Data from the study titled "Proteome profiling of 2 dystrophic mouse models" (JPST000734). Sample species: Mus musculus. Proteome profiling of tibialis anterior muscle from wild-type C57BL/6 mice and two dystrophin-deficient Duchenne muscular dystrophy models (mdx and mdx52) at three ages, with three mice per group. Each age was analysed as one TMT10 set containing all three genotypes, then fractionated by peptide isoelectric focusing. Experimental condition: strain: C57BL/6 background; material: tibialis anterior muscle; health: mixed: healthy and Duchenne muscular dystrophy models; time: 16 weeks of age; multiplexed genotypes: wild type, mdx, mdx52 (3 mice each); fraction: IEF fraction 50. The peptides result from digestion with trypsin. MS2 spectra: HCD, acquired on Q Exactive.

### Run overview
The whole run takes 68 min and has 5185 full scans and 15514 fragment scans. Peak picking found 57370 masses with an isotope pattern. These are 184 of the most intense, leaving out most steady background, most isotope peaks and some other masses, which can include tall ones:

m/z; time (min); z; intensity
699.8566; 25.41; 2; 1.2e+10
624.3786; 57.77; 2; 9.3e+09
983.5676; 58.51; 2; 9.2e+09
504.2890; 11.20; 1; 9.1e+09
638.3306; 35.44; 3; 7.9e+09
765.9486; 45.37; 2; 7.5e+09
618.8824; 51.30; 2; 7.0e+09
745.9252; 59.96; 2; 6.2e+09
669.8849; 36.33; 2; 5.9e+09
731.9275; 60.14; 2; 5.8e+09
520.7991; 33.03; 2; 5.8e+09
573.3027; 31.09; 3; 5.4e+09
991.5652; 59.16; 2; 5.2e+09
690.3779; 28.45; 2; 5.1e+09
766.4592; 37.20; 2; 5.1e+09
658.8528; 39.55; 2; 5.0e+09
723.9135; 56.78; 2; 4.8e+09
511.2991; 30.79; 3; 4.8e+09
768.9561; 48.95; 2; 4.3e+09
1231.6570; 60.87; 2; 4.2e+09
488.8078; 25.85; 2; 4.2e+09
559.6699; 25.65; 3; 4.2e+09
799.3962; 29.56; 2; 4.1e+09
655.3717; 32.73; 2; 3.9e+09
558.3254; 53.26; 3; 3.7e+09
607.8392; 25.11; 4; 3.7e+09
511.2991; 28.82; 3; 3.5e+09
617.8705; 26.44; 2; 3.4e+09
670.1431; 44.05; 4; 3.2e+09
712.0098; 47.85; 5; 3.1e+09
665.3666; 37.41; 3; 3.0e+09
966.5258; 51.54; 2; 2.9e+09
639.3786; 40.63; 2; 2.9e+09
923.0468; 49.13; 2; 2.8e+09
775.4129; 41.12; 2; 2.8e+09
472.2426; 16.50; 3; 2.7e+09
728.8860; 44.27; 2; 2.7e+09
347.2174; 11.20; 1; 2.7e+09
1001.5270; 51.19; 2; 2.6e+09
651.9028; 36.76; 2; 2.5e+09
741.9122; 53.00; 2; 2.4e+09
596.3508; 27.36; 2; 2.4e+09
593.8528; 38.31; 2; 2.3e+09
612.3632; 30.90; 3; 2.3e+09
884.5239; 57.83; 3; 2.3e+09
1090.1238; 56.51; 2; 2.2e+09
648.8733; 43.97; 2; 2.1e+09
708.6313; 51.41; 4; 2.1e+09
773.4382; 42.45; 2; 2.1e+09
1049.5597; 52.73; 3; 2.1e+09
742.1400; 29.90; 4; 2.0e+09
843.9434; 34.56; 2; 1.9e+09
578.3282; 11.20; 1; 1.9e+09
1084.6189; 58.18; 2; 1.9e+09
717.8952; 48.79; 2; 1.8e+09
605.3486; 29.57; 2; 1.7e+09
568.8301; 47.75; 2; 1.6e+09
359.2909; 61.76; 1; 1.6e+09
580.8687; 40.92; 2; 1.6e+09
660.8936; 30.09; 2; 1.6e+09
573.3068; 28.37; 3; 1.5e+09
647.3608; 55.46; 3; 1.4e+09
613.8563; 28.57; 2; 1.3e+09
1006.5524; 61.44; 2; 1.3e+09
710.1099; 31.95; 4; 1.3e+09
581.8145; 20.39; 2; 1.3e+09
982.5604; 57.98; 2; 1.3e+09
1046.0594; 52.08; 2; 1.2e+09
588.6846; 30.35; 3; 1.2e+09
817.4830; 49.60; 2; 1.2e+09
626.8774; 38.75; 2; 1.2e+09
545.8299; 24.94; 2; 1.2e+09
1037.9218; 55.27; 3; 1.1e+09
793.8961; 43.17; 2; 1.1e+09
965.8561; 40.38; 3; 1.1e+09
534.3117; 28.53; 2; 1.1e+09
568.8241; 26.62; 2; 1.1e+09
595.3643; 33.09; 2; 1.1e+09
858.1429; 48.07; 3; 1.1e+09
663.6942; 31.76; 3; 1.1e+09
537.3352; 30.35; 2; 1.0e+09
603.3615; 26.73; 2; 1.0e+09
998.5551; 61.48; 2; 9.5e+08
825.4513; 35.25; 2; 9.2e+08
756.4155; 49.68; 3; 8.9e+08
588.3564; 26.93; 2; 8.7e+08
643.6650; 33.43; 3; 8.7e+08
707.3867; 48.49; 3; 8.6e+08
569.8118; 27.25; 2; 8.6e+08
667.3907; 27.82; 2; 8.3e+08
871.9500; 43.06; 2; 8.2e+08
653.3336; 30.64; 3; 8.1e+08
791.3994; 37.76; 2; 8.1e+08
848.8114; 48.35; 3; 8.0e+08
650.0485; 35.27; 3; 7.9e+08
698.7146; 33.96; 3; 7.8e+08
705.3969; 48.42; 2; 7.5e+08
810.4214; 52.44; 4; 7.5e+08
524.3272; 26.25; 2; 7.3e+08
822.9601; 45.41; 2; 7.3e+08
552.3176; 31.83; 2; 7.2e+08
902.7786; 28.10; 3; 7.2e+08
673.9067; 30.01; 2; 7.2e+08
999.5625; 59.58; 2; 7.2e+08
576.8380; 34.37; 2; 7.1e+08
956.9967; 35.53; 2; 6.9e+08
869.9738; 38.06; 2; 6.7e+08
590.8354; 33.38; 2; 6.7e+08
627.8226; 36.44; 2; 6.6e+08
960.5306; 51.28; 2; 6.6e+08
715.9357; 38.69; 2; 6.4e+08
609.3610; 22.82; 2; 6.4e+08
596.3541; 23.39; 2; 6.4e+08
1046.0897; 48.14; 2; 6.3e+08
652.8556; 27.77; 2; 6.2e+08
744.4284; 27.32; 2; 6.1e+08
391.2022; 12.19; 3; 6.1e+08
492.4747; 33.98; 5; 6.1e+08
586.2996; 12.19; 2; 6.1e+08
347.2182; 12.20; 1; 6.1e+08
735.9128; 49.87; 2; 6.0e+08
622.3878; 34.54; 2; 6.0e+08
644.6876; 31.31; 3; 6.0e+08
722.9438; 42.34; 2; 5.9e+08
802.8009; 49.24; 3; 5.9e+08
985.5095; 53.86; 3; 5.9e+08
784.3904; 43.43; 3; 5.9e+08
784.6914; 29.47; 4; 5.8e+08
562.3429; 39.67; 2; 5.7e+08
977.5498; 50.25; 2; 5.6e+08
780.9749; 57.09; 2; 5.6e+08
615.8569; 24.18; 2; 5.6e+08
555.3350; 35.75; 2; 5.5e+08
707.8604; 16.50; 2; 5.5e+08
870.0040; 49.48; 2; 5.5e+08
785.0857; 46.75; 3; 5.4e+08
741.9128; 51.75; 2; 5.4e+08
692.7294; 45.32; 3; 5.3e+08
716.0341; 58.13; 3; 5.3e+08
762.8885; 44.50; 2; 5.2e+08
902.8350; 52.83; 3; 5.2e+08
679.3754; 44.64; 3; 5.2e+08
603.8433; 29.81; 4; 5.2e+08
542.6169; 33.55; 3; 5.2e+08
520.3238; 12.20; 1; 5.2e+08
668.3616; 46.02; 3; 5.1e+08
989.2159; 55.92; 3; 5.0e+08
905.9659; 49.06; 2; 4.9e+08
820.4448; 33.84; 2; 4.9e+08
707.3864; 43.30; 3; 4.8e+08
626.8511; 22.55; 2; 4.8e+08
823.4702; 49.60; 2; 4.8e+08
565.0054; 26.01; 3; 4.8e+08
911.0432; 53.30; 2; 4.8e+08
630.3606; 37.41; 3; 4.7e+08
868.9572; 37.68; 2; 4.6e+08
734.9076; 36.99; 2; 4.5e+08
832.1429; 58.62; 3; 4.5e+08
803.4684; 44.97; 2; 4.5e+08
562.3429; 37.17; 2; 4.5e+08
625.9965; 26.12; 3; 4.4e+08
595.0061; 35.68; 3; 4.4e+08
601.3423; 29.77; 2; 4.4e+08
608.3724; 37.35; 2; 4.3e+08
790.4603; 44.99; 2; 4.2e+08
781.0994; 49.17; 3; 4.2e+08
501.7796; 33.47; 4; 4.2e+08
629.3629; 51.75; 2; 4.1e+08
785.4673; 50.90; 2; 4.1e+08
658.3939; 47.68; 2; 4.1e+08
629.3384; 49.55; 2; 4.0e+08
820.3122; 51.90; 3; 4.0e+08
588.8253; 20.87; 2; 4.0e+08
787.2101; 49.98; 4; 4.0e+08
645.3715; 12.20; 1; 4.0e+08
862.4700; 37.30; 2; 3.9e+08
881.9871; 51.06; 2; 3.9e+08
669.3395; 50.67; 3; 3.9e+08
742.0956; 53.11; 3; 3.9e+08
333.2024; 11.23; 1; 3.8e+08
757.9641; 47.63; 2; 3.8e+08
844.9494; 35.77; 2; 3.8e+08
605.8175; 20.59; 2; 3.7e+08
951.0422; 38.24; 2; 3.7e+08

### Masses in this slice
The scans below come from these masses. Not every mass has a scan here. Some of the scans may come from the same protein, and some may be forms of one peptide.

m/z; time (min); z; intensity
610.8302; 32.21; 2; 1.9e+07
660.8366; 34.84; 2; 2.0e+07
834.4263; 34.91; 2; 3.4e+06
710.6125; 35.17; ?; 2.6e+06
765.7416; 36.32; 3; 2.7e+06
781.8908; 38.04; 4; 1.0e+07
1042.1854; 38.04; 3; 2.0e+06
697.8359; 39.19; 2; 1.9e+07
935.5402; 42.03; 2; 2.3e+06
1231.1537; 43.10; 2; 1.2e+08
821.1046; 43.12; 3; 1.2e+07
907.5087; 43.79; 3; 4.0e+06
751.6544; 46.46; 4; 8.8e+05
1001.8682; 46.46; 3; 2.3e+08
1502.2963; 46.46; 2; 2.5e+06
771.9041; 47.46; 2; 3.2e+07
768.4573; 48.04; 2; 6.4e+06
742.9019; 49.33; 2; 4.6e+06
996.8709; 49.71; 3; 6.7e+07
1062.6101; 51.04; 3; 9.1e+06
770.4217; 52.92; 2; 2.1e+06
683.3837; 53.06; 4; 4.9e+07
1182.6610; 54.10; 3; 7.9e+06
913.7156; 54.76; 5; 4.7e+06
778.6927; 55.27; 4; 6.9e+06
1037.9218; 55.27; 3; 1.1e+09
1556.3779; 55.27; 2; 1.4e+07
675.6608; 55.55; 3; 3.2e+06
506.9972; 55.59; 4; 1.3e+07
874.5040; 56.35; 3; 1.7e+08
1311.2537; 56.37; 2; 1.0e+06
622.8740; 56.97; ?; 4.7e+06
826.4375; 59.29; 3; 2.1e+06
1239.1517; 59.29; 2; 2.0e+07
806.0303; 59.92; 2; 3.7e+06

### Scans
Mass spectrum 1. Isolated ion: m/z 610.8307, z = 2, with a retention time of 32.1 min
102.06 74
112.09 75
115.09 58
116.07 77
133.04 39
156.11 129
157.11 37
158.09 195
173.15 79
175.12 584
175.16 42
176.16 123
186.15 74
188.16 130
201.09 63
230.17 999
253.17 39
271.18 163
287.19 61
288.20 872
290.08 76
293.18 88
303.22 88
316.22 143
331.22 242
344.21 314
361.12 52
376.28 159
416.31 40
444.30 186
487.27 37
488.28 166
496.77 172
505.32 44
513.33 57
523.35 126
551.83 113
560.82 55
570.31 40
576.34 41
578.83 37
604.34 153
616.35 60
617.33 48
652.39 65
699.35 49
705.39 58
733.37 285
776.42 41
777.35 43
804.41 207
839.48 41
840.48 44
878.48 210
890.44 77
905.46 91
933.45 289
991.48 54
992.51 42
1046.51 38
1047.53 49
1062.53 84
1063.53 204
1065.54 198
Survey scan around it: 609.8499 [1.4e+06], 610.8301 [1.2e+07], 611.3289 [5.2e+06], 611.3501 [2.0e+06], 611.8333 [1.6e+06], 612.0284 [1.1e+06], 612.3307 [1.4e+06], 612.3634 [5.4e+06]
Possible peptides:
* (+229.16)-TIC(+57.02)EAELR - 0.99
From: Titin (Ttn, A2ASS6)
Fragment matches: Imm-E = 102.06; Imm-R-NH3 = 112.09; Imm-C(cam) = 133.04; y1-H2O = 157.11; y1-NH3 = 158.09; y1 = 175.12; internal EA = 201.09; intact tag = 230.17; y2-NH3 = 271.18; y2 = 288.20; internal C(+57.02)E = 290.08; a1 = 303.22; b1 = 331.22; internal C(+57.02)EA = 361.12; a2 = 416.31; b2 = 444.30; y4 = 488.28; a3 = 576.34; b3 = 604.34; y5 = 617.33; b4 = 733.37; a5 = 776.42; y6 = 777.35; b5 = 804.41; y7 = 890.44; a6 = 905.46; b6 = 933.45

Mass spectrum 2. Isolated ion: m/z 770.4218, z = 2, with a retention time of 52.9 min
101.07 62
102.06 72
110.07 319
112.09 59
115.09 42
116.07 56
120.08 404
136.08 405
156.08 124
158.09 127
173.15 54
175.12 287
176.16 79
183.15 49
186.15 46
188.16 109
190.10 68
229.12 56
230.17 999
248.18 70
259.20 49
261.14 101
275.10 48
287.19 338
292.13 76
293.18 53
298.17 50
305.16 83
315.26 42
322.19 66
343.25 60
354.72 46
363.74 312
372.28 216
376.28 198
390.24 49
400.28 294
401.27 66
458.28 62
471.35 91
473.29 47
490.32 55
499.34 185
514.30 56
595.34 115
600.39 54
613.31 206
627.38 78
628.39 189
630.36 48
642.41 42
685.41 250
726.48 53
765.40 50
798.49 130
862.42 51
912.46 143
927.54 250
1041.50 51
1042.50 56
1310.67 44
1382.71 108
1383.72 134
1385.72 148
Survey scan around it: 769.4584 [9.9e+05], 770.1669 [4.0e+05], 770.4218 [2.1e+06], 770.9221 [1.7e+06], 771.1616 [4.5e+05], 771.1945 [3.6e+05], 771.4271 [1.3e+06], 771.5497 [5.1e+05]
Possible peptides:
* (+229.16)-GLVEGLEYQFR - 0.99
From: Titin (Ttn, A2ASS6)
Fragment matches: Imm-Q = 101.07; Imm-E = 102.06; Imm-R-NH3 = 112.09; Imm-F = 120.08; Imm-Y = 136.08; y1-NH3 = 158.09; y1 = 175.12; internal VE = 229.12; intact tag = 230.17; a1 = 259.20; b1 = 287.19; internal YQ = 292.13; y2-NH3 = 305.16; y2 = 322.19; a2 = 372.28; b2 = 400.28; a3 = 471.35; b3 = 499.34; a4 = 600.39; y4 = 613.31; b4 = 628.39; b5 = 685.41; b6 = 798.49; y7 = 912.46; b7 = 927.54; y8 = 1041.50; y8 iso1 = 1042.50

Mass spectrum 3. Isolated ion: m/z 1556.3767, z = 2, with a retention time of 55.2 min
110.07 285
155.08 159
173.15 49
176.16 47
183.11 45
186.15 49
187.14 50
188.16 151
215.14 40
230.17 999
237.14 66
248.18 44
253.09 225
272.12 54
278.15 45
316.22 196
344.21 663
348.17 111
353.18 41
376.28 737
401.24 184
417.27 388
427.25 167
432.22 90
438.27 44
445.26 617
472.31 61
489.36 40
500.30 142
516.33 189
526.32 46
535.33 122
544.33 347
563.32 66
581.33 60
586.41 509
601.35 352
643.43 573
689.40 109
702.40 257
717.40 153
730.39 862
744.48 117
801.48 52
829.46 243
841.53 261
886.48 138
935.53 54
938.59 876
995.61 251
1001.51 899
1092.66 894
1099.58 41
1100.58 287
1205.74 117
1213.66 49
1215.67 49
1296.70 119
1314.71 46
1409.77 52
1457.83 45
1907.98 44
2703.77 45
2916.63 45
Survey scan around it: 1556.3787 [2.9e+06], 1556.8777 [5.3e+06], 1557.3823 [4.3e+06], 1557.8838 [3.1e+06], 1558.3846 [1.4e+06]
Possible peptides:
* (+229.16)-NTVGEVGDVITIQVHDIPGPPTGPIK(+229.16) - 0.99
From: Titin (Ttn, A2ASS6)
Fragment matches: Imm-H = 110.07; internal PG = 155.08; internal IT-CO = 187.14; internal IT = 215.14; intact tag = 230.17; internal VH = 237.14; internal HD = 253.09; internal VGD = 272.12; a1 = 316.22; b1 = 344.21; internal GPPT = 353.18; y1 = 376.28; a2 = 417.27; b2-H2O = 427.25; b2 = 445.26; y2 = 489.36; a3 = 516.33; b3-H2O = 526.32; b3 = 544.33; internal PPTGPI = 563.32; y3 = 586.41; b4 = 601.35; y4 = 643.43; a5 = 702.40; b5 = 730.39; y5 = 744.48; b6 = 829.46; y6 = 841.53; b7 = 886.48; y7 = 938.59; y8 = 995.61; b8 = 1001.51; y9 = 1092.66; b9 = 1100.58; y10 = 1205.74; b10 = 1213.66; b11-H2O = 1296.70; b11 = 1314.71; b12-H2O = 1409.77; y12 = 1457.83

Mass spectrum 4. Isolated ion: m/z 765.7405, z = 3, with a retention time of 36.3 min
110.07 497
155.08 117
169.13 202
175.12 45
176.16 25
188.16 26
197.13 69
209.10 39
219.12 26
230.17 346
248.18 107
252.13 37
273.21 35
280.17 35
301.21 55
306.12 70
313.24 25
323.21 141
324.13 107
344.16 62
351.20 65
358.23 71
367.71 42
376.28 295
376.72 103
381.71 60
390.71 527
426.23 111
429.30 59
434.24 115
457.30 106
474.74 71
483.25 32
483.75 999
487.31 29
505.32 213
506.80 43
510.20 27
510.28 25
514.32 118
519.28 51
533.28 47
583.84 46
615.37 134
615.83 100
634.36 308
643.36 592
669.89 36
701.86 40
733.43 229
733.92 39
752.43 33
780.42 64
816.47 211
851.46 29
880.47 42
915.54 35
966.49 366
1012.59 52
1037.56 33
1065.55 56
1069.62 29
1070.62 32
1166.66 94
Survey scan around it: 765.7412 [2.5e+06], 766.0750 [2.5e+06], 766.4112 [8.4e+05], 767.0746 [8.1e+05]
Possible peptides:
* (+229.16)-AGVGEHADVPGPVM(+15.99)VEEK(+229.16) - 0.99
From: Titin (Ttn, A2ASS6)
Fragment matches: Imm-H = 110.07; internal PG = 155.08; internal VP-CO = 169.13; internal VP = 197.13; internal HA = 209.10; intact tag = 230.17; internal PGP = 252.13; a1 = 273.21; b1 = 301.21; internal GEH-H2O = 306.12; internal GEH = 324.13; internal PVM(+15.99) = 344.16; internal VPGP = 351.20; b2 = 358.23; y1 = 376.28; b6-H2O^2 = 381.71; b6^2 = 390.71; b7^2 = 426.23; a3 = 429.30; b3 = 457.30; b8-H2O^2 = 474.74; b8^2 = 483.75; y2-H2O = 487.31; y2 = 505.32; b4 = 514.32; b9^2 = 533.28; y9-CH4SO^2 = 583.84; a5 = 615.37; y9^2 = 615.83; y3 = 634.36; b5 = 643.36; y4 = 733.43; a6 = 752.43; b6 = 780.42; y5-CH4SO = 816.47; b7 = 851.46; y5 = 880.47; y6-CH4SO = 915.54; b8 = 966.49; y7-CH4SO = 1012.59; a9 = 1037.56; b9 = 1065.55; y8-CH4SO = 1069.62; y8-CH4SO iso1 = 1070.62; y9-CH4SO = 1166.66

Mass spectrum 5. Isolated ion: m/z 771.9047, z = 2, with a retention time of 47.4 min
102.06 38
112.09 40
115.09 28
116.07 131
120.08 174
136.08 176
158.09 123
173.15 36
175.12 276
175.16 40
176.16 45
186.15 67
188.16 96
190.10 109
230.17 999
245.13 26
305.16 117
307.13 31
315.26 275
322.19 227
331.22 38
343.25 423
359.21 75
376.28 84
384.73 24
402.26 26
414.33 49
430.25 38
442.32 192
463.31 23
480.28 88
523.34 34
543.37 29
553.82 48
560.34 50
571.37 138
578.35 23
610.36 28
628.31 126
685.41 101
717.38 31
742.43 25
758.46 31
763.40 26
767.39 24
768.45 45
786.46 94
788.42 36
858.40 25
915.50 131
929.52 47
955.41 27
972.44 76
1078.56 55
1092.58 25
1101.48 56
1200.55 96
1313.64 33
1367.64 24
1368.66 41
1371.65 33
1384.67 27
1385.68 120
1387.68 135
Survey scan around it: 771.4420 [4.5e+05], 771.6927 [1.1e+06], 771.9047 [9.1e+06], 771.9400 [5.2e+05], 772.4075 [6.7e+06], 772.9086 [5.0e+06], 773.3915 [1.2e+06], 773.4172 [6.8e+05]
Possible peptides:
* (+229.16)-LVENTEYE(+14.02)FR - 0.90
From: Titin (Ttn, A2ASS6)
Fragment matches: Imm-E = 102.06; Imm-R-NH3 = 112.09; Imm-F = 120.08; Imm-Y = 136.08; y1-NH3 = 158.09; y1 = 175.12; intact tag = 230.17; y2-NH3 = 305.16; internal YE(+14.02) = 307.13; a1 = 315.26; y2 = 322.19; b1 = 343.25; a2 = 414.33; b2 = 442.32; a3 = 543.37; b3 = 571.37; y4 = 628.31; b4 = 685.41; a5 = 758.46; precursor-NH3^2 = 763.40; b5-H2O = 768.45; b5 = 786.46; y6 = 858.40; b6 = 915.50; y7-NH3 = 955.41; y7 = 972.44; b7 = 1078.56; y8 = 1101.48; y9 = 1200.55

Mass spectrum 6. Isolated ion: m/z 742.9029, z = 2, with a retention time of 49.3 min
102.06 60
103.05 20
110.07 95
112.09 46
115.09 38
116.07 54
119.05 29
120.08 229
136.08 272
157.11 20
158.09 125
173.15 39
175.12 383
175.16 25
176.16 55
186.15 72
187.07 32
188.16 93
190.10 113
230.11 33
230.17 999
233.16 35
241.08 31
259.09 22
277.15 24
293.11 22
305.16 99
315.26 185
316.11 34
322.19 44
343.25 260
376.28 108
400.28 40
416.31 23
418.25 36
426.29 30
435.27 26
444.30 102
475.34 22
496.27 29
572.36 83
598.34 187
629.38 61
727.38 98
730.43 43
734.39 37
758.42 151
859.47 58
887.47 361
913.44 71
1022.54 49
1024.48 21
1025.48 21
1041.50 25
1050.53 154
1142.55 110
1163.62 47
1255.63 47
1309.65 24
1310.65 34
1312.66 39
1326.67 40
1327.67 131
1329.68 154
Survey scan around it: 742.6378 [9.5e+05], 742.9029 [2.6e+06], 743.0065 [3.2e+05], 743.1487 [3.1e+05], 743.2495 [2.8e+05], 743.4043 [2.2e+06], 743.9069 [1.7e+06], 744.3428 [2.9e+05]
Possible peptides:
* (+229.16)-LTQGEEYLFR - 0.99
From: Titin (Ttn, A2ASS6)
Fragment matches: Imm-E = 102.06; Imm-R-NH3 = 112.09; Imm-F = 120.08; Imm-Y = 136.08; y1-H2O = 157.11; y1-NH3 = 158.09; y1 = 175.12; internal GE = 187.07; internal TQ = 230.11; intact tag = 230.17; internal EE-H2O = 241.08; internal EE = 259.09; internal YL = 277.15; internal EY = 293.11; y2-NH3 = 305.16; a1 = 315.26; internal GEE = 316.11; y2 = 322.19; b1 = 343.25; a2 = 416.31; y3-NH3 = 418.25; b2-H2O = 426.29; y3 = 435.27; b2 = 444.30; b3 = 572.36; y4 = 598.34; b4 = 629.38; y5 = 727.38; a5 = 730.43; precursor-NH3^2 = 734.39; b5 = 758.42; a6 = 859.47; b6 = 887.47; y7 = 913.44; a7 = 1022.54; y8-NH3 = 1024.48; y8-NH3 iso1 = 1025.48; y8 = 1041.50; b7 = 1050.53; y9 = 1142.55; b8 = 1163.62

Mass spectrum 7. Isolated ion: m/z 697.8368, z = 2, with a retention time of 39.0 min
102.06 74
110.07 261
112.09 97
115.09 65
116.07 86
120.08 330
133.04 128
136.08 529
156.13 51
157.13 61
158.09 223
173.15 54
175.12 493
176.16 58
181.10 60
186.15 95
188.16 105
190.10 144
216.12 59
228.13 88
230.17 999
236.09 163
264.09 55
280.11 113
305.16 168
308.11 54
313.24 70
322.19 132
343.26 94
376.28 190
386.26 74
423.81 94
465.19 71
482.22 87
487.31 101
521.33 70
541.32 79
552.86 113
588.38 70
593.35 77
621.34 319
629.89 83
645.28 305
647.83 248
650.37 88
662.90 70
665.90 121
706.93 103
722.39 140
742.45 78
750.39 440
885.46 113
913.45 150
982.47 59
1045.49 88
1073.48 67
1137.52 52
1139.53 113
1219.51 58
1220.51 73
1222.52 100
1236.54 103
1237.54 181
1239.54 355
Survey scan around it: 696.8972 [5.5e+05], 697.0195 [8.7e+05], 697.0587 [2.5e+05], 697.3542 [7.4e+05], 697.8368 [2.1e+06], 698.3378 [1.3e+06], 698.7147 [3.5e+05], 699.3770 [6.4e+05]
Possible peptides:
* (+229.16)-YK(+100.02)EYC(+57.02)FR - 0.90
From: Titin (Ttn, A2ASS6)
Fragment matches: Imm-E = 102.06; Imm-R-NH3 = 112.09; Imm-F = 120.08; Imm-C(cam) = 133.04; Imm-Y = 136.08; y1-NH3 = 158.09; y1 = 175.12; intact tag = 230.17; y2-NH3 = 305.16; y2 = 322.19; y3-NH3 = 465.19; y3 = 482.22; a2 = 593.35; b2 = 621.34; y4 = 645.28; a3 = 722.39; b3 = 750.39; a4 = 885.46; b4 = 913.45; a5 = 1045.49; b5 = 1073.48

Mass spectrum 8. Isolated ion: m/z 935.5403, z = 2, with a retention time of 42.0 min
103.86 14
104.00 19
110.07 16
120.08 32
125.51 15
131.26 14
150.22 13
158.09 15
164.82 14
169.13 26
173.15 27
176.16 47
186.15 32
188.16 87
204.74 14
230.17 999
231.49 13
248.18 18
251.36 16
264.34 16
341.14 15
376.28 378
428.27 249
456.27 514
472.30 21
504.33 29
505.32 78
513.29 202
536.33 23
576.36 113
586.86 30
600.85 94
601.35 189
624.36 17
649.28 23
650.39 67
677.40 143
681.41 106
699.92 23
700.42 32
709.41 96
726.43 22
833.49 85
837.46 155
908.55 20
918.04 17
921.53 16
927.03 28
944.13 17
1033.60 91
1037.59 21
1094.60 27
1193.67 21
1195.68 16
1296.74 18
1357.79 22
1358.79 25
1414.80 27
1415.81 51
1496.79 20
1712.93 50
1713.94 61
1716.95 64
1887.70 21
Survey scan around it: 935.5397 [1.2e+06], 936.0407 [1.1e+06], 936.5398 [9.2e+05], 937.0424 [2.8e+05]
Possible peptides:
* (+229.16)-PEGPVQVTGVTAEK(+229.16) - 0.99
From: Titin (Ttn, A2ASS6)
Fragment matches: intact tag = 230.17; y1 = 376.28; a2 = 428.27; b2 = 456.27; y2 = 505.32; b3 = 513.29; y3 = 576.36; y4 = 677.40; a5 = 681.41; b5 = 709.41; y6 = 833.49; b6 = 837.46; precursor-NH3^2 = 927.03; y8 = 1033.60; b8 = 1037.59; b9 = 1094.60; b10 = 1193.67; y11 = 1357.79; y11 iso1 = 1358.79; y12 = 1414.80

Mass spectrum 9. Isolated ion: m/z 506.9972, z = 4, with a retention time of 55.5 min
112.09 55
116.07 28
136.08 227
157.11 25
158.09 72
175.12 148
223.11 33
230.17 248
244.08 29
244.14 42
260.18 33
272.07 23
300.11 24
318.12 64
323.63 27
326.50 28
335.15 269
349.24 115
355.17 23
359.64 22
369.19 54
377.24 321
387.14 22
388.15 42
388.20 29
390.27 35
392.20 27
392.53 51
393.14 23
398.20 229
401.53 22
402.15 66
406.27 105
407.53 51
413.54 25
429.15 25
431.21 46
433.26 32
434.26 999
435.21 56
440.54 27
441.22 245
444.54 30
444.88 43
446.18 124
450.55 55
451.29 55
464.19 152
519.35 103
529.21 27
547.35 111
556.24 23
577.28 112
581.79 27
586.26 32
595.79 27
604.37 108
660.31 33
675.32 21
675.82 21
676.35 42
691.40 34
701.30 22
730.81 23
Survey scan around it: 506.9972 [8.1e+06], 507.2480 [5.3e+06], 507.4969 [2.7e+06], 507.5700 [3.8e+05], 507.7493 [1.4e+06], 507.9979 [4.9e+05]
Possible peptides:
* (+229.16)-FGIGSYLQSEVIEC(+57.02)R plus a calcium ion in place of two protons (+37.947 Da), site not determined - 0.90
From: Titin (Ttn, A2ASS6)
Fragment matches: Imm-R-NH3 = 112.09; Imm-Y = 136.08; y1-H2O = 157.11; y1-NH3 = 158.09; y1 = 175.12; intact tag = 230.17; y2-NH3 = 318.12; y2 = 335.15; a1 = 349.24; b1 = 377.24; a2 = 406.27; b2 = 434.26; y3-H2O = 446.18; y3 = 464.19; a3 = 519.35; b3 = 547.35; y4 = 577.28; y9^2 = 586.26; b4 = 604.37; y5 = 676.35; b5 = 691.40; y12-H2O^2 = 730.81

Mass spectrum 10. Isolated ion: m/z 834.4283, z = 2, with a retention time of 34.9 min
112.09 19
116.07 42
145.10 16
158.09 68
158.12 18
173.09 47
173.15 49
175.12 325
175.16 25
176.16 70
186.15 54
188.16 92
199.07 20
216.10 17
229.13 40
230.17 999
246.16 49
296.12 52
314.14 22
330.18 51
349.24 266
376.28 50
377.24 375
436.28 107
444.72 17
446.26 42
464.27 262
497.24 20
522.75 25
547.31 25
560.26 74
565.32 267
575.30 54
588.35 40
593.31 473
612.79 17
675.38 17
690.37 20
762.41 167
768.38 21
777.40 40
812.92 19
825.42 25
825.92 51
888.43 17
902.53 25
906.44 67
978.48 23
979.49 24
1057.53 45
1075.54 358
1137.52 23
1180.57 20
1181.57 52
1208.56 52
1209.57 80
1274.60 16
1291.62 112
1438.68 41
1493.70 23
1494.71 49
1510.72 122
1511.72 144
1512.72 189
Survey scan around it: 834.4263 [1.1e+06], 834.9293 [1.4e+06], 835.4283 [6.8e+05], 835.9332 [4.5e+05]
Possible peptides:
* (+229.16)-FSEPSESSGAITAR - 0.99
From: Titin (Ttn, A2ASS6)
Fragment matches: Imm-R-NH3 = 112.09; internal TA-CO = 145.10; y1-NH3 = 158.09; internal TA = 173.09; y1 = 175.12; internal SGA = 216.10; y2-NH3 = 229.13; intact tag = 230.17; y2 = 246.16; internal SEP-H2O = 296.12; internal SEP = 314.14; y3-NH3 = 330.18; a1 = 349.24; b1 = 377.24; a2 = 436.28; b2-H2O = 446.26; b2 = 464.27; a3 = 565.32; b3-H2O = 575.30; y6 = 588.35; b3 = 593.31; y7 = 675.38; b4 = 690.37; y8 = 762.41; b5 = 777.40; precursor-H2O^2 = 825.42; precursor-NH3^2 = 825.92; b6-H2O = 888.43; b6 = 906.44; y10 = 978.48; y10 iso1 = 979.49; y11-H2O = 1057.53; y11 = 1075.54; b9 = 1137.52; a10 = 1180.57; b10 = 1208.56; y13 = 1291.62

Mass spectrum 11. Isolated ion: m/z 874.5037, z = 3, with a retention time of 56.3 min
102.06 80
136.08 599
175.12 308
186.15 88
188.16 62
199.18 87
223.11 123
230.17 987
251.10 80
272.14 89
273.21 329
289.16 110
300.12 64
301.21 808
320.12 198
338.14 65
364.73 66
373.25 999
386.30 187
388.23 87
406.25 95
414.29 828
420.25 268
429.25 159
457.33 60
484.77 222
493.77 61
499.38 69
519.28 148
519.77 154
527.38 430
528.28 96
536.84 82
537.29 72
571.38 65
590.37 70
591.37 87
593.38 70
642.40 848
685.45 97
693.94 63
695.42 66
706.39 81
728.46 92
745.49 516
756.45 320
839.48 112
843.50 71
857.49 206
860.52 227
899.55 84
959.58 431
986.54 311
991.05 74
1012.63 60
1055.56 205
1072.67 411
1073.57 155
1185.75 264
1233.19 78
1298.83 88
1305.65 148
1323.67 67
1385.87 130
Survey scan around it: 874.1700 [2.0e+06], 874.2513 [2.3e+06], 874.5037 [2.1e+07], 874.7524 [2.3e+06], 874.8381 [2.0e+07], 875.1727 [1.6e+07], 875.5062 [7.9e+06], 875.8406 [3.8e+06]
Possible peptides:
* (+229.16)-AIIDNTESYSLLIVDK(+229.16)VNR - 0.99
From: Titin (Ttn, A2ASS6)
Fragment matches: Imm-E = 102.06; Imm-Y = 136.08; y1 = 175.12; internal SY-CO = 223.11; intact tag = 230.17; internal SY = 251.10; y2-NH3 = 272.14; a1 = 273.21; y2 = 289.16; b1 = 301.21; internal SYS-H2O = 320.12; internal SYS = 338.14; y4-NH3^2 = 364.73; y4^2 = 373.25; a2 = 386.30; y3 = 388.23; b2 = 414.29; internal K(+229.16)V = 457.33; a3 = 499.38; b3 = 527.38; y7^2 = 536.84; internal K(+229.16)VN = 571.38; y8^2 = 593.38; b4 = 642.40; y4-NH3 = 728.46; y4 = 745.49; b5 = 756.45; b6-H2O = 839.48; y5-NH3 = 843.50; b6 = 857.49; y5 = 860.52; y6 = 959.58; b7 = 986.54; b8-H2O = 1055.56; y7 = 1072.67; b8 = 1073.57; y8 = 1185.75; y9 = 1298.83; b10-H2O = 1305.65; b10 = 1323.67; y10 = 1385.87

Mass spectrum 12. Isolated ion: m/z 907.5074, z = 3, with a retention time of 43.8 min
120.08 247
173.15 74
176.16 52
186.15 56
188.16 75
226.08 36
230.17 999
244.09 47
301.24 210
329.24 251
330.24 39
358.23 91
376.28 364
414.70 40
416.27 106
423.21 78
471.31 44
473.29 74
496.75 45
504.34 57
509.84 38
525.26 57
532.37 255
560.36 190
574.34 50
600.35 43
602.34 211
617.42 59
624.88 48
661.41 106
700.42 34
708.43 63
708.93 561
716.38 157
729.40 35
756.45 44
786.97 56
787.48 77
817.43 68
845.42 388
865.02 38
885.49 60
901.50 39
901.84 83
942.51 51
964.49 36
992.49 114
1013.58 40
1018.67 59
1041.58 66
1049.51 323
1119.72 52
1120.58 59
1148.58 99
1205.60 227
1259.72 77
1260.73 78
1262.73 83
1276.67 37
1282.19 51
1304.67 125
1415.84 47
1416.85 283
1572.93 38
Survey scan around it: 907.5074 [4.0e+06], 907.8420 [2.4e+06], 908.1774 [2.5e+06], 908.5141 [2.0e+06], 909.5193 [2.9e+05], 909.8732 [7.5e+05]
Possible peptides:
* (+229.16)-VSGENEFGVGVPAETK(+229.16)EGVK(+229.16) - 0.99
From: Titin (Ttn, A2ASS6)
Fragment matches: Imm-F = 120.08; internal EN-H2O = 226.08; intact tag = 230.17; internal EN = 244.09; a1 = 301.24; b1 = 329.24; y1 = 376.28; b2 = 416.27; b3 = 473.29; y5^2 = 509.84; y3 = 532.37; y6^2 = 560.36; a4 = 574.34; b4 = 602.34; y7^2 = 624.88; y4 = 661.41; y9^2 = 708.93; b5 = 716.38; internal PAETK(+229.16) = 756.45; y11^2 = 786.97; y11^2 iso1 = 787.48; a6 = 817.43; b6 = 845.42; y13^2 = 865.02; internal PAETK(+229.16)E = 885.49; precursor-H2O^3 = 901.50; precursor-NH3^3 = 901.84; a7 = 964.49; b7 = 992.49; y5 = 1018.67; b8 = 1049.51; y6 = 1119.72; a9 = 1120.58; b9 = 1148.58; b10 = 1205.60; a11 = 1276.67; b11 = 1304.67; y9 = 1416.85; y11 = 1572.93

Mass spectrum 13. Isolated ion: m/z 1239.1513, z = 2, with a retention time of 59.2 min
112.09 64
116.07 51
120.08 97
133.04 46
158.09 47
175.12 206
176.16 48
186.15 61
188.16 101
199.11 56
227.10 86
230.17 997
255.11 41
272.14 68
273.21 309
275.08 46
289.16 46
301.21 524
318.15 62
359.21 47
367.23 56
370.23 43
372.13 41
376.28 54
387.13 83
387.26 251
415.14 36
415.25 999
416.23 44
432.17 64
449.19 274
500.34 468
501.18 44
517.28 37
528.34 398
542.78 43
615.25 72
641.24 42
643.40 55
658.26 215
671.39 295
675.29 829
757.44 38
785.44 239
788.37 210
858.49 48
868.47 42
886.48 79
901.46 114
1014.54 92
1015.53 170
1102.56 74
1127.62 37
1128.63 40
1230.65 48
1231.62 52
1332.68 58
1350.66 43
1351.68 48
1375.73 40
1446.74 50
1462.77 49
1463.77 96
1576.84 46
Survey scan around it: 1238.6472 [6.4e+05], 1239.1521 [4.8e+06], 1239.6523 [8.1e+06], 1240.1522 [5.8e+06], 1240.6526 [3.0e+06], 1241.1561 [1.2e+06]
Possible peptides:
* (+229.16)-ANIE(+14.02)NTESFTLLIIPEC(+57.02)NR - 0.90
From: Titin (Ttn, A2ASS6)
Fragment matches: Imm-R-NH3 = 112.09; Imm-F = 120.08; Imm-C(cam) = 133.04; y1-NH3 = 158.09; y1 = 175.12; internal PE-CO = 199.11; internal PE = 227.10; intact tag = 230.17; y2-NH3 = 272.14; a1 = 273.21; internal C(+57.02)N = 275.08; y2 = 289.16; b1 = 301.21; internal PEC(+57.02) = 387.13; a2 = 387.26; b2 = 415.25; y3-NH3 = 432.17; y3 = 449.19; a3 = 500.34; internal PEC(+57.02)N = 501.18; b3 = 528.34; a4 = 643.40; y5-NH3 = 658.26; b4 = 671.39; y5 = 675.29; a5 = 757.44; b5 = 785.44; y6 = 788.37; a6 = 858.49; b6-H2O = 868.47; b6 = 886.48; y7 = 901.46; y8 = 1014.54; b7 = 1015.53; b8 = 1102.56; y9 = 1127.62; y9 iso1 = 1128.63; b9-H2O = 1231.62; b10-H2O = 1332.68; y11 = 1375.73; b11-NH3 = 1446.74; y12 = 1462.77; b11 = 1463.77; b12 = 1576.84

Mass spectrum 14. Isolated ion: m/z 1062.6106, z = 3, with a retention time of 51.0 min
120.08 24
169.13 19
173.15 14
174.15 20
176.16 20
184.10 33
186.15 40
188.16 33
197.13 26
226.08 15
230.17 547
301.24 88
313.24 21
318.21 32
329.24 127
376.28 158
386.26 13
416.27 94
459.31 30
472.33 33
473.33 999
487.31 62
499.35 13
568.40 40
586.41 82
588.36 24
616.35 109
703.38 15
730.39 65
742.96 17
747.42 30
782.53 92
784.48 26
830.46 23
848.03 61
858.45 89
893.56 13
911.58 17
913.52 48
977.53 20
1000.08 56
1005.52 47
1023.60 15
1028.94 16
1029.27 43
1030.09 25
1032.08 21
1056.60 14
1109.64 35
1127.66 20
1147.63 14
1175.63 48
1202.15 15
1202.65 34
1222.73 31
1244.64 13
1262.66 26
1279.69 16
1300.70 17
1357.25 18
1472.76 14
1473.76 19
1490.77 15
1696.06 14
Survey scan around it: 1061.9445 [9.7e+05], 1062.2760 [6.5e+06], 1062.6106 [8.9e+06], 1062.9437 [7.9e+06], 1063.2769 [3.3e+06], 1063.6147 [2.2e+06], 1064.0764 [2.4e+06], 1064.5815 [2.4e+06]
Possible peptides:
* (+229.16)-VSAENQFGISK(+100.02)PLK(+229.16)SEEPVIPK(+229.16) picked at isotope +1 - 0.90
From: Titin (Ttn, A2ASS6)
Fragment matches: Imm-F = 120.08; internal PV-CO = 169.13; internal PV = 197.13; intact tag = 230.17; a1 = 301.24; b1 = 329.24; y1 = 376.28; b2 = 416.27; a3 = 459.31; y2 = 473.33; b3 = 487.31; y3-H2O = 568.40; y3 = 586.41; a4 = 588.36; b4 = 616.35; internal K(+229.16)SEE = 703.38; b5 = 730.39; y9^2 = 742.96; y5 = 782.53; internal PLK(+229.16)SE = 784.48; a6 = 830.46; y11^2 = 848.03; b6 = 858.45; y6-H2O = 893.56; y6 = 911.58; internal PLK(+229.16)SEE = 913.52; a7 = 977.53; b7 = 1005.52; precursor-NH3^3 = 1056.60; y8-H2O = 1109.64; y8 = 1127.66; a9 = 1147.63; b9 = 1175.63; b17^2 = 1202.15; b17^2 iso1 = 1202.65; b10-H2O = 1244.64; b10 = 1262.66; b11-H2O = 1472.76; b11-H2O iso1 = 1473.76; b11 = 1490.77

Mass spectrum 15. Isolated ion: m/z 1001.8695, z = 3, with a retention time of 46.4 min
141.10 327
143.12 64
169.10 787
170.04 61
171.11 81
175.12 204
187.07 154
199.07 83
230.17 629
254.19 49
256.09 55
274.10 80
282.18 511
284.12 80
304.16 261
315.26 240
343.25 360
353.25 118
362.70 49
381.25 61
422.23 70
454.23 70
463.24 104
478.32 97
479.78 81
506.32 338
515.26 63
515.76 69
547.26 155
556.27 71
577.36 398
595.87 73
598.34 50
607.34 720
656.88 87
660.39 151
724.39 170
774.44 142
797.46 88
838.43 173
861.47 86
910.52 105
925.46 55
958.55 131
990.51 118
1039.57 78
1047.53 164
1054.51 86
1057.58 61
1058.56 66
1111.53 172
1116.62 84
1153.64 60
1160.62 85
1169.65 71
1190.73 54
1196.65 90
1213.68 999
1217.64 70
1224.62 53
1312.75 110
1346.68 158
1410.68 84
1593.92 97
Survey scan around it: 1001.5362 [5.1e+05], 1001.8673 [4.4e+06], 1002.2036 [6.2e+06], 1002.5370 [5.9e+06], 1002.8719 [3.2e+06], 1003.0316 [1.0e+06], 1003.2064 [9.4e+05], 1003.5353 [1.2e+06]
Possible peptides:
* (+229.16)-IYAM(+15.99)NSEGLGEPALVPGTPK(+229.16)AEER - 0.99
From: Titin (Ttn, A2ASS6)
Fragment matches: internal PA-CO = 141.10; internal GL-CO = 143.12; internal PA = 169.10; internal GL = 171.11; y1 = 175.12; internal EG = 187.07; intact tag = 230.17; internal SEG-H2O = 256.09; internal SEG = 274.10; internal PAL = 282.18; internal GEP = 284.12; y2 = 304.16; a1 = 315.26; b1 = 343.25; internal PALV = 381.25; a2 = 478.32; y6^2 = 479.78; b2 = 506.32; b3 = 577.36; y9-H2O^2 = 598.34; y9^2 = 607.34; y10^2 = 656.88; b4-CH4SO = 660.39; b4 = 724.39; b5-CH4SO = 774.44; y13^2 = 797.46; b5 = 838.43; b6-CH4SO = 861.47; b6 = 925.46; y6 = 958.55; b7-CH4SO = 990.51; b8-CH4SO = 1047.53; b7 = 1054.51; b8 = 1111.53; y8 = 1116.62; b9-CH4SO = 1160.62; y9-NH3 = 1196.65; y9 = 1213.68; b10-CH4SO = 1217.64; b9 = 1224.62; y10 = 1312.75; b11-CH4SO = 1346.68; b11 = 1410.68; y13 = 1593.92

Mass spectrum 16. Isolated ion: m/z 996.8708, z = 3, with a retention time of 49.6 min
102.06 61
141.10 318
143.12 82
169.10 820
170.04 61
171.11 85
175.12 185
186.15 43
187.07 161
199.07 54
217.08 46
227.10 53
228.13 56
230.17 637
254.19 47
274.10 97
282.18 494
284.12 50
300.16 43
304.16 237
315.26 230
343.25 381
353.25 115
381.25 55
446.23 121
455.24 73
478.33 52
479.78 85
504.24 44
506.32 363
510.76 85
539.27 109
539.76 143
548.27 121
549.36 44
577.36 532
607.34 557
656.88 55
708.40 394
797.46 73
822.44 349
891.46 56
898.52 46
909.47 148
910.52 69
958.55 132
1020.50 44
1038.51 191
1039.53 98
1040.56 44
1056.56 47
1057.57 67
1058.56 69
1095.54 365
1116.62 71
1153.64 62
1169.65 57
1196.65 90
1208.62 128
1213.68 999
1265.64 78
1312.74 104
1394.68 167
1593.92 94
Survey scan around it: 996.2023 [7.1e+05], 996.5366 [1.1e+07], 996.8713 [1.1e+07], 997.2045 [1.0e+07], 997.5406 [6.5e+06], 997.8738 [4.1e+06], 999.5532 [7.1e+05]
Possible peptides:
* (+229.16)-IYAMNSEGLGEPALVPGTPK(+229.16)AEER picked at isotope +1 - 0.99
From: Titin (Ttn, A2ASS6)
Fragment matches: Imm-E = 102.06; internal PA-CO = 141.10; internal GL-CO = 143.12; internal PA = 169.10; internal GL = 171.11; y1 = 175.12; internal EG = 187.07; internal SE-H2O = 199.07; internal SE = 217.08; internal EP = 227.10; internal GLG = 228.13; intact tag = 230.17; internal SEG = 274.10; internal PAL = 282.18; internal GEP = 284.12; internal EGL = 300.16; y2 = 304.16; a1 = 315.26; b1 = 343.25; internal PALV = 381.25; a2 = 478.33; y6^2 = 479.78; y4 = 504.24; b2 = 506.32; a3 = 549.36; b3 = 577.36; y9^2 = 607.34; y10^2 = 656.88; b4 = 708.40; y13^2 = 797.46; b5 = 822.44; b6-H2O = 891.46; b6 = 909.47; y6 = 958.55; b7-H2O = 1020.50; b7 = 1038.51; b8 = 1095.54; y8 = 1116.62; y9-NH3 = 1196.65; b9 = 1208.62; y9 = 1213.68; b10 = 1265.64; y10 = 1312.74; b11 = 1394.68; y13 = 1593.92

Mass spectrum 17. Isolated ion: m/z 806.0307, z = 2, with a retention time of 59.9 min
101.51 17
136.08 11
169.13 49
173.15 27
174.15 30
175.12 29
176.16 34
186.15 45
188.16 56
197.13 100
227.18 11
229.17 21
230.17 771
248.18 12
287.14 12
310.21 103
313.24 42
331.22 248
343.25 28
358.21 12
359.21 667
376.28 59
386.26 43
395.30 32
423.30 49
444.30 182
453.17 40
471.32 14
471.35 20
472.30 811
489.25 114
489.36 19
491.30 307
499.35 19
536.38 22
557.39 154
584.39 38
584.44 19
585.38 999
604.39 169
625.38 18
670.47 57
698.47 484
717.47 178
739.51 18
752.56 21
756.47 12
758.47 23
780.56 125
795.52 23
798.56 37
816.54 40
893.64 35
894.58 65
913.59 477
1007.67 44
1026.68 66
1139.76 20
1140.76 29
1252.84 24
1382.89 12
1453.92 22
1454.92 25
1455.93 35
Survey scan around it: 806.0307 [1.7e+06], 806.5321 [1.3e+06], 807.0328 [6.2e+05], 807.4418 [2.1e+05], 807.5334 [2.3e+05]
Possible peptides:
* (+229.16)-ELLLPVLIK(+229.16)D - 0.99
From: Titin (Ttn, A2ASS6)
Fragment matches: internal PV-CO = 169.13; internal PV = 197.13; internal LL = 227.18; intact tag = 230.17; internal LPV = 310.21; a1 = 331.22; b1 = 359.21; internal LLPV = 423.30; a2 = 444.30; internal IK(+229.16) = 471.35; b2 = 472.30; y2 = 491.30; a3 = 557.39; internal LIK(+229.16) = 584.44; b3 = 585.38; y3 = 604.39; a4 = 670.47; b4 = 698.47; y4 = 717.47; b9^2 = 739.51; internal PVLIK(+229.16) = 780.56; b5 = 795.52; y5 = 816.54; b6 = 894.58; y6 = 913.59; b7 = 1007.67; y7 = 1026.68; y8 = 1139.76; y9 = 1252.84

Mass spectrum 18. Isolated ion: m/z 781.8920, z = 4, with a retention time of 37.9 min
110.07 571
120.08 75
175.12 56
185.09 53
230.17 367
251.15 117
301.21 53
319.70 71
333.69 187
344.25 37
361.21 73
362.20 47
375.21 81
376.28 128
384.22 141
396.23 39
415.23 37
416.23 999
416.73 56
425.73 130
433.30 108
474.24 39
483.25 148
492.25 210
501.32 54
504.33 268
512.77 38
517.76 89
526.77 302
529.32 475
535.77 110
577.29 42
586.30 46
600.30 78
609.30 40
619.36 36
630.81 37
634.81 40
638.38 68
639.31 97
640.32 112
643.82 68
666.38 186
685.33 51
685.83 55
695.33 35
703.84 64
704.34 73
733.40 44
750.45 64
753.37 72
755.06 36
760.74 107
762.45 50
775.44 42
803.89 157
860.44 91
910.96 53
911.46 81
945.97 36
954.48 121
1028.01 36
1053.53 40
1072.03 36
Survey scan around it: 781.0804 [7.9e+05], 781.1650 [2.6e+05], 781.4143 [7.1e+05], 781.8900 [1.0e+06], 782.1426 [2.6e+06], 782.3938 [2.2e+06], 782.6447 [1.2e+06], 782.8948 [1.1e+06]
Possible peptides:
* (+229.16)-ADIHTTDSFSTLTVENC(+57.02)NRNDAGK(+229.16) - 0.99
From: Titin (Ttn, A2ASS6)
Fragment matches: Imm-H = 110.07; Imm-F = 120.08; intact tag = 230.17; internal IH = 251.15; b1 = 301.21; b4^2 = 333.69; b5-H2O^2 = 375.21; y1 = 376.28; b5^2 = 384.22; b2 = 416.23; b6-H2O^2 = 425.73; y2 = 433.30; b7-H2O^2 = 483.25; b7^2 = 492.25; a3 = 501.32; y3 = 504.33; b8-H2O^2 = 526.77; b3 = 529.32; b8^2 = 535.77; b9-H2O^2 = 600.30; b9^2 = 609.30; y4 = 619.36; y9-NH3^2 = 630.81; a4 = 638.38; y9^2 = 639.31; b10-H2O^2 = 643.82; b4 = 666.38; y10-NH3^2 = 695.33; y10^2 = 703.84; y10^2 iso1 = 704.34; y5 = 733.40; y11^2 = 753.37; y12^2 = 803.89; y13^2 = 860.44; y14^2 = 910.96; y14^2 iso1 = 911.46; y15^2 = 954.48; y16^2 = 1028.01

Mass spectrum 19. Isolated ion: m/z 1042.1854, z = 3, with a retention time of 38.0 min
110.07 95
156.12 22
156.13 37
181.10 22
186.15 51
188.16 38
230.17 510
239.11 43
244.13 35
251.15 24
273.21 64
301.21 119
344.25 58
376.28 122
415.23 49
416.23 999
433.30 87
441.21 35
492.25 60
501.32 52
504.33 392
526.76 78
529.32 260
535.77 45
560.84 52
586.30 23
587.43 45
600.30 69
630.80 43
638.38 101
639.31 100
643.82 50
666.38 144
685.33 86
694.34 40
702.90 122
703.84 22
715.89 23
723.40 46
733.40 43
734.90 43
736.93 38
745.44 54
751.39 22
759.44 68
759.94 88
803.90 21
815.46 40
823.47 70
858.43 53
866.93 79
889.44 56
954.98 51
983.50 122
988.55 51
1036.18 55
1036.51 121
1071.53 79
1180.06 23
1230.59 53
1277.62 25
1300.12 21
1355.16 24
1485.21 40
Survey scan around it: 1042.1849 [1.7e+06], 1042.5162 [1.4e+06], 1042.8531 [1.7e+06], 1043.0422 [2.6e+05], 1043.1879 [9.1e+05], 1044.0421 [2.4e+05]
Same neutral mass as scan 18, at another charge and at about the same time. Shared peaks include that scan's b8^2, y1, y2, y3, y5, y9^2, y10^2 and y12^2.
Possible peptides:
* (+229.16)-ADIHTTDSFSTLTVENC(+57.02)NRNDAGK(+229.16) - 0.99
From: Titin (Ttn, A2ASS6)
Fragment matches: Imm-H = 110.07; intact tag = 230.17; internal HT = 239.11; internal IH = 251.15; a1 = 273.21; b1 = 301.21; y1 = 376.28; b2 = 416.23; y2 = 433.30; b7^2 = 492.25; a3 = 501.32; y3 = 504.33; b8-H2O^2 = 526.76; b3 = 529.32; b8^2 = 535.77; b9-H2O^2 = 600.30; y9-NH3^2 = 630.80; a4 = 638.38; y9^2 = 639.31; b10-H2O^2 = 643.82; b4 = 666.38; b11-H2O^2 = 694.34; y10^2 = 703.84; y5 = 733.40; y12^2 = 803.90; b7 = 983.50; precursor-H2O^3 = 1036.18; precursor-NH3^3 = 1036.51; y17^2 = 1071.53; y9 = 1277.62; y22^2 = 1355.16

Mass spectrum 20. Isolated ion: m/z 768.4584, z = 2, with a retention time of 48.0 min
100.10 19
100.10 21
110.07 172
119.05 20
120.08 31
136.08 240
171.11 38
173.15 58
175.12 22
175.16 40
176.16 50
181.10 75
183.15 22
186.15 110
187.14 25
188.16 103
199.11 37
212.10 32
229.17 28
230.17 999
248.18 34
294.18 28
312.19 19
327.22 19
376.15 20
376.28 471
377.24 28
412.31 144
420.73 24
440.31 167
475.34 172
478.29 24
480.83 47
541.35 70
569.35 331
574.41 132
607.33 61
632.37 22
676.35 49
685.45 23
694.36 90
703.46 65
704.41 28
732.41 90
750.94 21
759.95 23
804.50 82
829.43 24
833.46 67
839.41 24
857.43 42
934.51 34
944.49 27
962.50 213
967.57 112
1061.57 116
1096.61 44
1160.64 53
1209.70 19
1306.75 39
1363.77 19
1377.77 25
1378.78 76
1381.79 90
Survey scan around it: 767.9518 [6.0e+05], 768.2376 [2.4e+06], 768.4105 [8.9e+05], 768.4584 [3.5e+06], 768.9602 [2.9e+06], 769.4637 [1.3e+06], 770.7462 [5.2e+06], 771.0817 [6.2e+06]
Possible peptides:
* (+229.16)-PLEYTEVVK(+229.16) - 0.99
From: Titin (Ttn, A2ASS6)
Fragment matches: Imm-Y = 136.08; intact tag = 230.17; b1 = 327.22; y1 = 376.28; a2 = 412.31; b2 = 440.31; y2 = 475.34; a3 = 541.35; b3 = 569.35; y3 = 574.41; y4-H2O = 685.45; y4 = 703.46; b4 = 732.41; precursor-NH3^2 = 759.95; y5 = 804.50; b5 = 833.46; a6 = 934.51; b6-H2O = 944.49; b6 = 962.50; y6 = 967.57; b7 = 1061.57; y7 = 1096.61; b8 = 1160.64; y8 = 1209.70

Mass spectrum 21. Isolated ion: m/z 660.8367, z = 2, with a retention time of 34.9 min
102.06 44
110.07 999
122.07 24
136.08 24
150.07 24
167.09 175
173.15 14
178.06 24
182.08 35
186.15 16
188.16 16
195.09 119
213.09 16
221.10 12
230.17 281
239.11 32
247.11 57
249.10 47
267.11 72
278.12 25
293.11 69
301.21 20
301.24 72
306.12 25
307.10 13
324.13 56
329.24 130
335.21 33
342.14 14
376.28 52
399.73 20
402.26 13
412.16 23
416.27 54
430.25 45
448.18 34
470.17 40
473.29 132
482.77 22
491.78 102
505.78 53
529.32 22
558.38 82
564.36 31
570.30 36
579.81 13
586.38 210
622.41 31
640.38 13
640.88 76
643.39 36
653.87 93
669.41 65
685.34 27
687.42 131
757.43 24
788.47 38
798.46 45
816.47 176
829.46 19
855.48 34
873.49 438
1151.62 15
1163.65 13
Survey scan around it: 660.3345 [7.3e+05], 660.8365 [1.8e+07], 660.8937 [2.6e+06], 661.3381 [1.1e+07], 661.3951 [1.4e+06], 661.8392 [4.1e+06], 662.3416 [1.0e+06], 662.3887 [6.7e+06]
Possible peptides:
* (+229.16)-VSGLTEGHEY - 0.99
From: Titin (Ttn, A2ASS6)
Fragment matches: Imm-E = 102.06; Imm-H = 110.07; Imm-Y = 136.08; internal GH-CO = 167.09; y1 = 182.08; internal GH = 195.09; intact tag = 230.17; internal HE-CO = 239.11; internal HE-H2O = 249.10; internal HE = 267.11; y2-H2O = 293.11; a1 = 301.24; internal EGH-H2O = 306.12; internal EGH = 324.13; b1 = 329.24; b2 = 416.27; y3 = 448.18; b3 = 473.29; b8^2 = 505.78; a4 = 558.38; b9^2 = 570.30; b4 = 586.38; b5-H2O = 669.41; b5 = 687.42; a6 = 788.47; b6-H2O = 798.46; b6 = 816.47; b7-H2O = 855.48; b7 = 873.49

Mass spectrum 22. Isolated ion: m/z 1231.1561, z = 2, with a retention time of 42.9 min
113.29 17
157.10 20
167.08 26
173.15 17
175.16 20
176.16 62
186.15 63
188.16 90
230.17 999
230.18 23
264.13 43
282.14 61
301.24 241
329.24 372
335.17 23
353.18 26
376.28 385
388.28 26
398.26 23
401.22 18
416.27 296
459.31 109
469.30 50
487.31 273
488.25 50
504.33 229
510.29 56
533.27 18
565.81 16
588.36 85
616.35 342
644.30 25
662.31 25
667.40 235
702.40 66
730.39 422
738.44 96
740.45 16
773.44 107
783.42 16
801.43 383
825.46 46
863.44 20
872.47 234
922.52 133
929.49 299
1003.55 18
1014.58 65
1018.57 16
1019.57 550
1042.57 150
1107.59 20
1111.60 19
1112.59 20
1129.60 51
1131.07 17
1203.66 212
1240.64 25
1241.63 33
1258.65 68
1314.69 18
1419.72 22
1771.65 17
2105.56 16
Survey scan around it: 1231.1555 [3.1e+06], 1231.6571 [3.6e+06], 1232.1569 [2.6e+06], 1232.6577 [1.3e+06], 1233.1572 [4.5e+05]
Possible peptides:
* (+229.16)-VSAENAAGLSEPSPPSAYQK(+229.16) - 0.99
From: Titin (Ttn, A2ASS6)
Fragment matches: intact tag = 230.17; internal PSP-H2O = 264.13; internal PSP = 282.14; a1 = 301.24; b1 = 329.24; internal PPSA = 353.18; y1 = 376.28; a2 = 388.28; b2-H2O = 398.26; b2 = 416.27; a3 = 459.31; b3-H2O = 469.30; b3 = 487.31; y2 = 504.33; a4 = 588.36; b4 = 616.35; internal PPSAYQ = 644.30; y3 = 667.40; a5 = 702.40; b5 = 730.39; y4 = 738.44; a6 = 773.44; b6-H2O = 783.42; b6 = 801.43; y5 = 825.46; b7 = 872.47; y6 = 922.52; b8 = 929.49; a9 = 1014.58; y7 = 1019.57; b9 = 1042.57; b10-H2O = 1111.60; b10 = 1129.60; y9 = 1203.66; b11-H2O = 1240.64; b11-NH3 = 1241.63; b11 = 1258.65; y10-H2O = 1314.69; y11 = 1419.72

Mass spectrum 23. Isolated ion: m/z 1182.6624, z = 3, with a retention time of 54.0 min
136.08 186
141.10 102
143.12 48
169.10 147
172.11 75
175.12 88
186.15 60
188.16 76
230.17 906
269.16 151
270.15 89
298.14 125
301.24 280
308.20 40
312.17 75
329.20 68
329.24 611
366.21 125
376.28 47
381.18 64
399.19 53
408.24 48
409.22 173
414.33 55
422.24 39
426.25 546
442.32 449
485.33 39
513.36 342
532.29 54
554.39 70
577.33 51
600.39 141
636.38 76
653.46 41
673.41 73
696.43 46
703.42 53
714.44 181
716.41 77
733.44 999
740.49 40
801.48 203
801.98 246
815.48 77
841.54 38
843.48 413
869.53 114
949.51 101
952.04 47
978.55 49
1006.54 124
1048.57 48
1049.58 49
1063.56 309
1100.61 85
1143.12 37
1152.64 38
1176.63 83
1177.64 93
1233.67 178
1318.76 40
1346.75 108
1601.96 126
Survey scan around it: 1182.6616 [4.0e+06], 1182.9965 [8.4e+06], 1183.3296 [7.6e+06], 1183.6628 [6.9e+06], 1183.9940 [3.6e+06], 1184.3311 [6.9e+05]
Possible peptides:
* (+229.16)-VLASNEYGIGLPAETAEPVK(+229.16)VSEPPLPPGR - 0.99
From: Titin (Ttn, A2ASS6)
Fragment matches: Imm-Y = 136.08; internal PA-CO = 141.10; internal PA = 169.10; y1 = 175.12; intact tag = 230.17; internal PAE = 298.14; a1 = 301.24; internal PPL = 308.20; y3-NH3 = 312.17; y3 = 329.20; b1 = 329.24; internal PAET = 399.19; y4-H2O = 408.24; y4-NH3 = 409.22; a2 = 414.33; y4 = 426.25; b2 = 442.32; b3 = 513.36; internal PVK(+229.16) = 554.39; b4 = 600.39; y6 = 636.38; internal PVK(+229.16)V = 653.46; internal K(+229.16)VSE = 673.41; b5-H2O = 696.43; y11^2 = 703.42; b5 = 714.44; y7-NH3 = 716.41; y7 = 733.44; internal PVK(+229.16)VS = 740.49; y13^2 = 801.48; y13^2 iso1 = 801.98; a6 = 815.48; b6 = 843.48; internal PVK(+229.16)VSE = 869.53; y9 = 949.51; y16^2 = 952.04; a7 = 978.55; b7 = 1006.54; y10 = 1048.57; y10 iso1 = 1049.58; b8 = 1063.56; y19^2 = 1100.61; b10 = 1233.67; a11 = 1318.76; b11 = 1346.75; y13 = 1601.96

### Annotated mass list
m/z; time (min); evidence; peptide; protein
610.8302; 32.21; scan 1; (+229.16)-TIC(+57.02)EAELR; Ttn
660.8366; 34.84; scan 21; (+229.16)-VSGLTEGHEY; Ttn
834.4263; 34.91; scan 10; (+229.16)-FSEPSESSGAITAR; Ttn
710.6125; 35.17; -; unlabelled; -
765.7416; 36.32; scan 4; (+229.16)-AGVGEHADVPGPVM(+15.99)VEEK(+229.16); Ttn
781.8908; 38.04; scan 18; (+229.16)-ADIHTTDSFSTLTVENC(+57.02)NRNDAGK(+229.16); Ttn
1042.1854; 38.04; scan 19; (+229.16)-ADIHTTDSFSTLTVENC(+57.02)NRNDAGK(+229.16); Ttn
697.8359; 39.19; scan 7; (+229.16)-YK(+100.02)EYC(+57.02)FR; Ttn
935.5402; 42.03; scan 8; (+229.16)-PEGPVQVTGVTAEK(+229.16); Ttn
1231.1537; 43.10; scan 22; (+229.16)-VSAENAAGLSEPSPPSAYQK(+229.16); Ttn
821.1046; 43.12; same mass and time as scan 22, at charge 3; (+229.16)-VSAENAAGLSEPSPPSAYQK(+229.16); Ttn
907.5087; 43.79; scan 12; (+229.16)-VSGENEFGVGVPAETK(+229.16)EGVK(+229.16); Ttn
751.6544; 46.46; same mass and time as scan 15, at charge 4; (+229.16)-IYAM(+15.99)NSEGLGEPALVPGTPK(+229.16)AEER; Ttn
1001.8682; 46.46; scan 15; (+229.16)-IYAM(+15.99)NSEGLGEPALVPGTPK(+229.16)AEER; Ttn
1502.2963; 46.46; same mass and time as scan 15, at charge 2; (+229.16)-IYAM(+15.99)NSEGLGEPALVPGTPK(+229.16)AEER; Ttn
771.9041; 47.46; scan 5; (+229.16)-LVENTEYE(+14.02)FR; Ttn
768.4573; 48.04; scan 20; (+229.16)-PLEYTEVVK(+229.16); Ttn
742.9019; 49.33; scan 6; (+229.16)-LTQGEEYLFR; Ttn
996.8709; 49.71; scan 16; (+229.16)-IYAMNSEGLGEPALVPGTPK(+229.16)AEER picked at isotope +1; Ttn
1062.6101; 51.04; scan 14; (+229.16)-VSAENQFGISK(+100.02)PLK(+229.16)SEEPVIPK(+229.16) picked at isotope +1; Ttn
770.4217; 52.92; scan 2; (+229.16)-GLVEGLEYQFR; Ttn
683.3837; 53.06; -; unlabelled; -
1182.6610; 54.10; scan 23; (+229.16)-VLASNEYGIGLPAETAEPVK(+229.16)VSEPPLPPGR; Ttn
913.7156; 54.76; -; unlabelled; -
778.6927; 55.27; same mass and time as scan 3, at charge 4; (+229.16)-NTVGEVGDVITIQVHDIPGPPTGPIK(+229.16); Ttn
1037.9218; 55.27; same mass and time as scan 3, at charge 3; (+229.16)-NTVGEVGDVITIQVHDIPGPPTGPIK(+229.16); Ttn
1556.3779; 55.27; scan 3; (+229.16)-NTVGEVGDVITIQVHDIPGPPTGPIK(+229.16); Ttn
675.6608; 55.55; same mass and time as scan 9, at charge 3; (+229.16)-FGIGSYLQSEVIEC(+57.02)R + a calcium ion in place of two protons (+37.947 Da) (site open); Ttn
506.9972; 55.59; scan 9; (+229.16)-FGIGSYLQSEVIEC(+57.02)R plus a calcium ion in place of two protons (+37.947 Da), site not determined; Ttn
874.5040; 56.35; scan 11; (+229.16)-AIIDNTESYSLLIVDK(+229.16)VNR; Ttn
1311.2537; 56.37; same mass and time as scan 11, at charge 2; (+229.16)-AIIDNTESYSLLIVDK(+229.16)VNR; Ttn
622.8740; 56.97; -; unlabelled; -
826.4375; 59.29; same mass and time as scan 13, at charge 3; (+229.16)-ANIE(+14.02)NTESFTLLIIPEC(+57.02)NR; Ttn
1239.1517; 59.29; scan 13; (+229.16)-ANIE(+14.02)NTESFTLLIIPEC(+57.02)NR; Ttn
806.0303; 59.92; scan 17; (+229.16)-ELLLPVLIK(+229.16)D; Ttn

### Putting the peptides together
- Scans 1, 2, 3, 4, 5, 6, 7, 8, 9, 10, 11, 12, 13, 14, 15, 16, 17, 18, 19, 20, 21, 22 and 23: 21 peptides of Titin (Ttn, A2ASS6). These scans cover residues 22610-22628, 22931-22956, 23505-23514, 23620-23643, 24600-24619, 24708-24725, 24982-24991, 25511-25524, 26475-26488, 27061-27090, 27720-27727, 28140-28159, 28249-28258, 28664-28672, 30191-30214, 30397-30406, 30597-30603, 30693-30703, 31280-31298, 31701-31715 and 32091-32112 of its 35213 residues.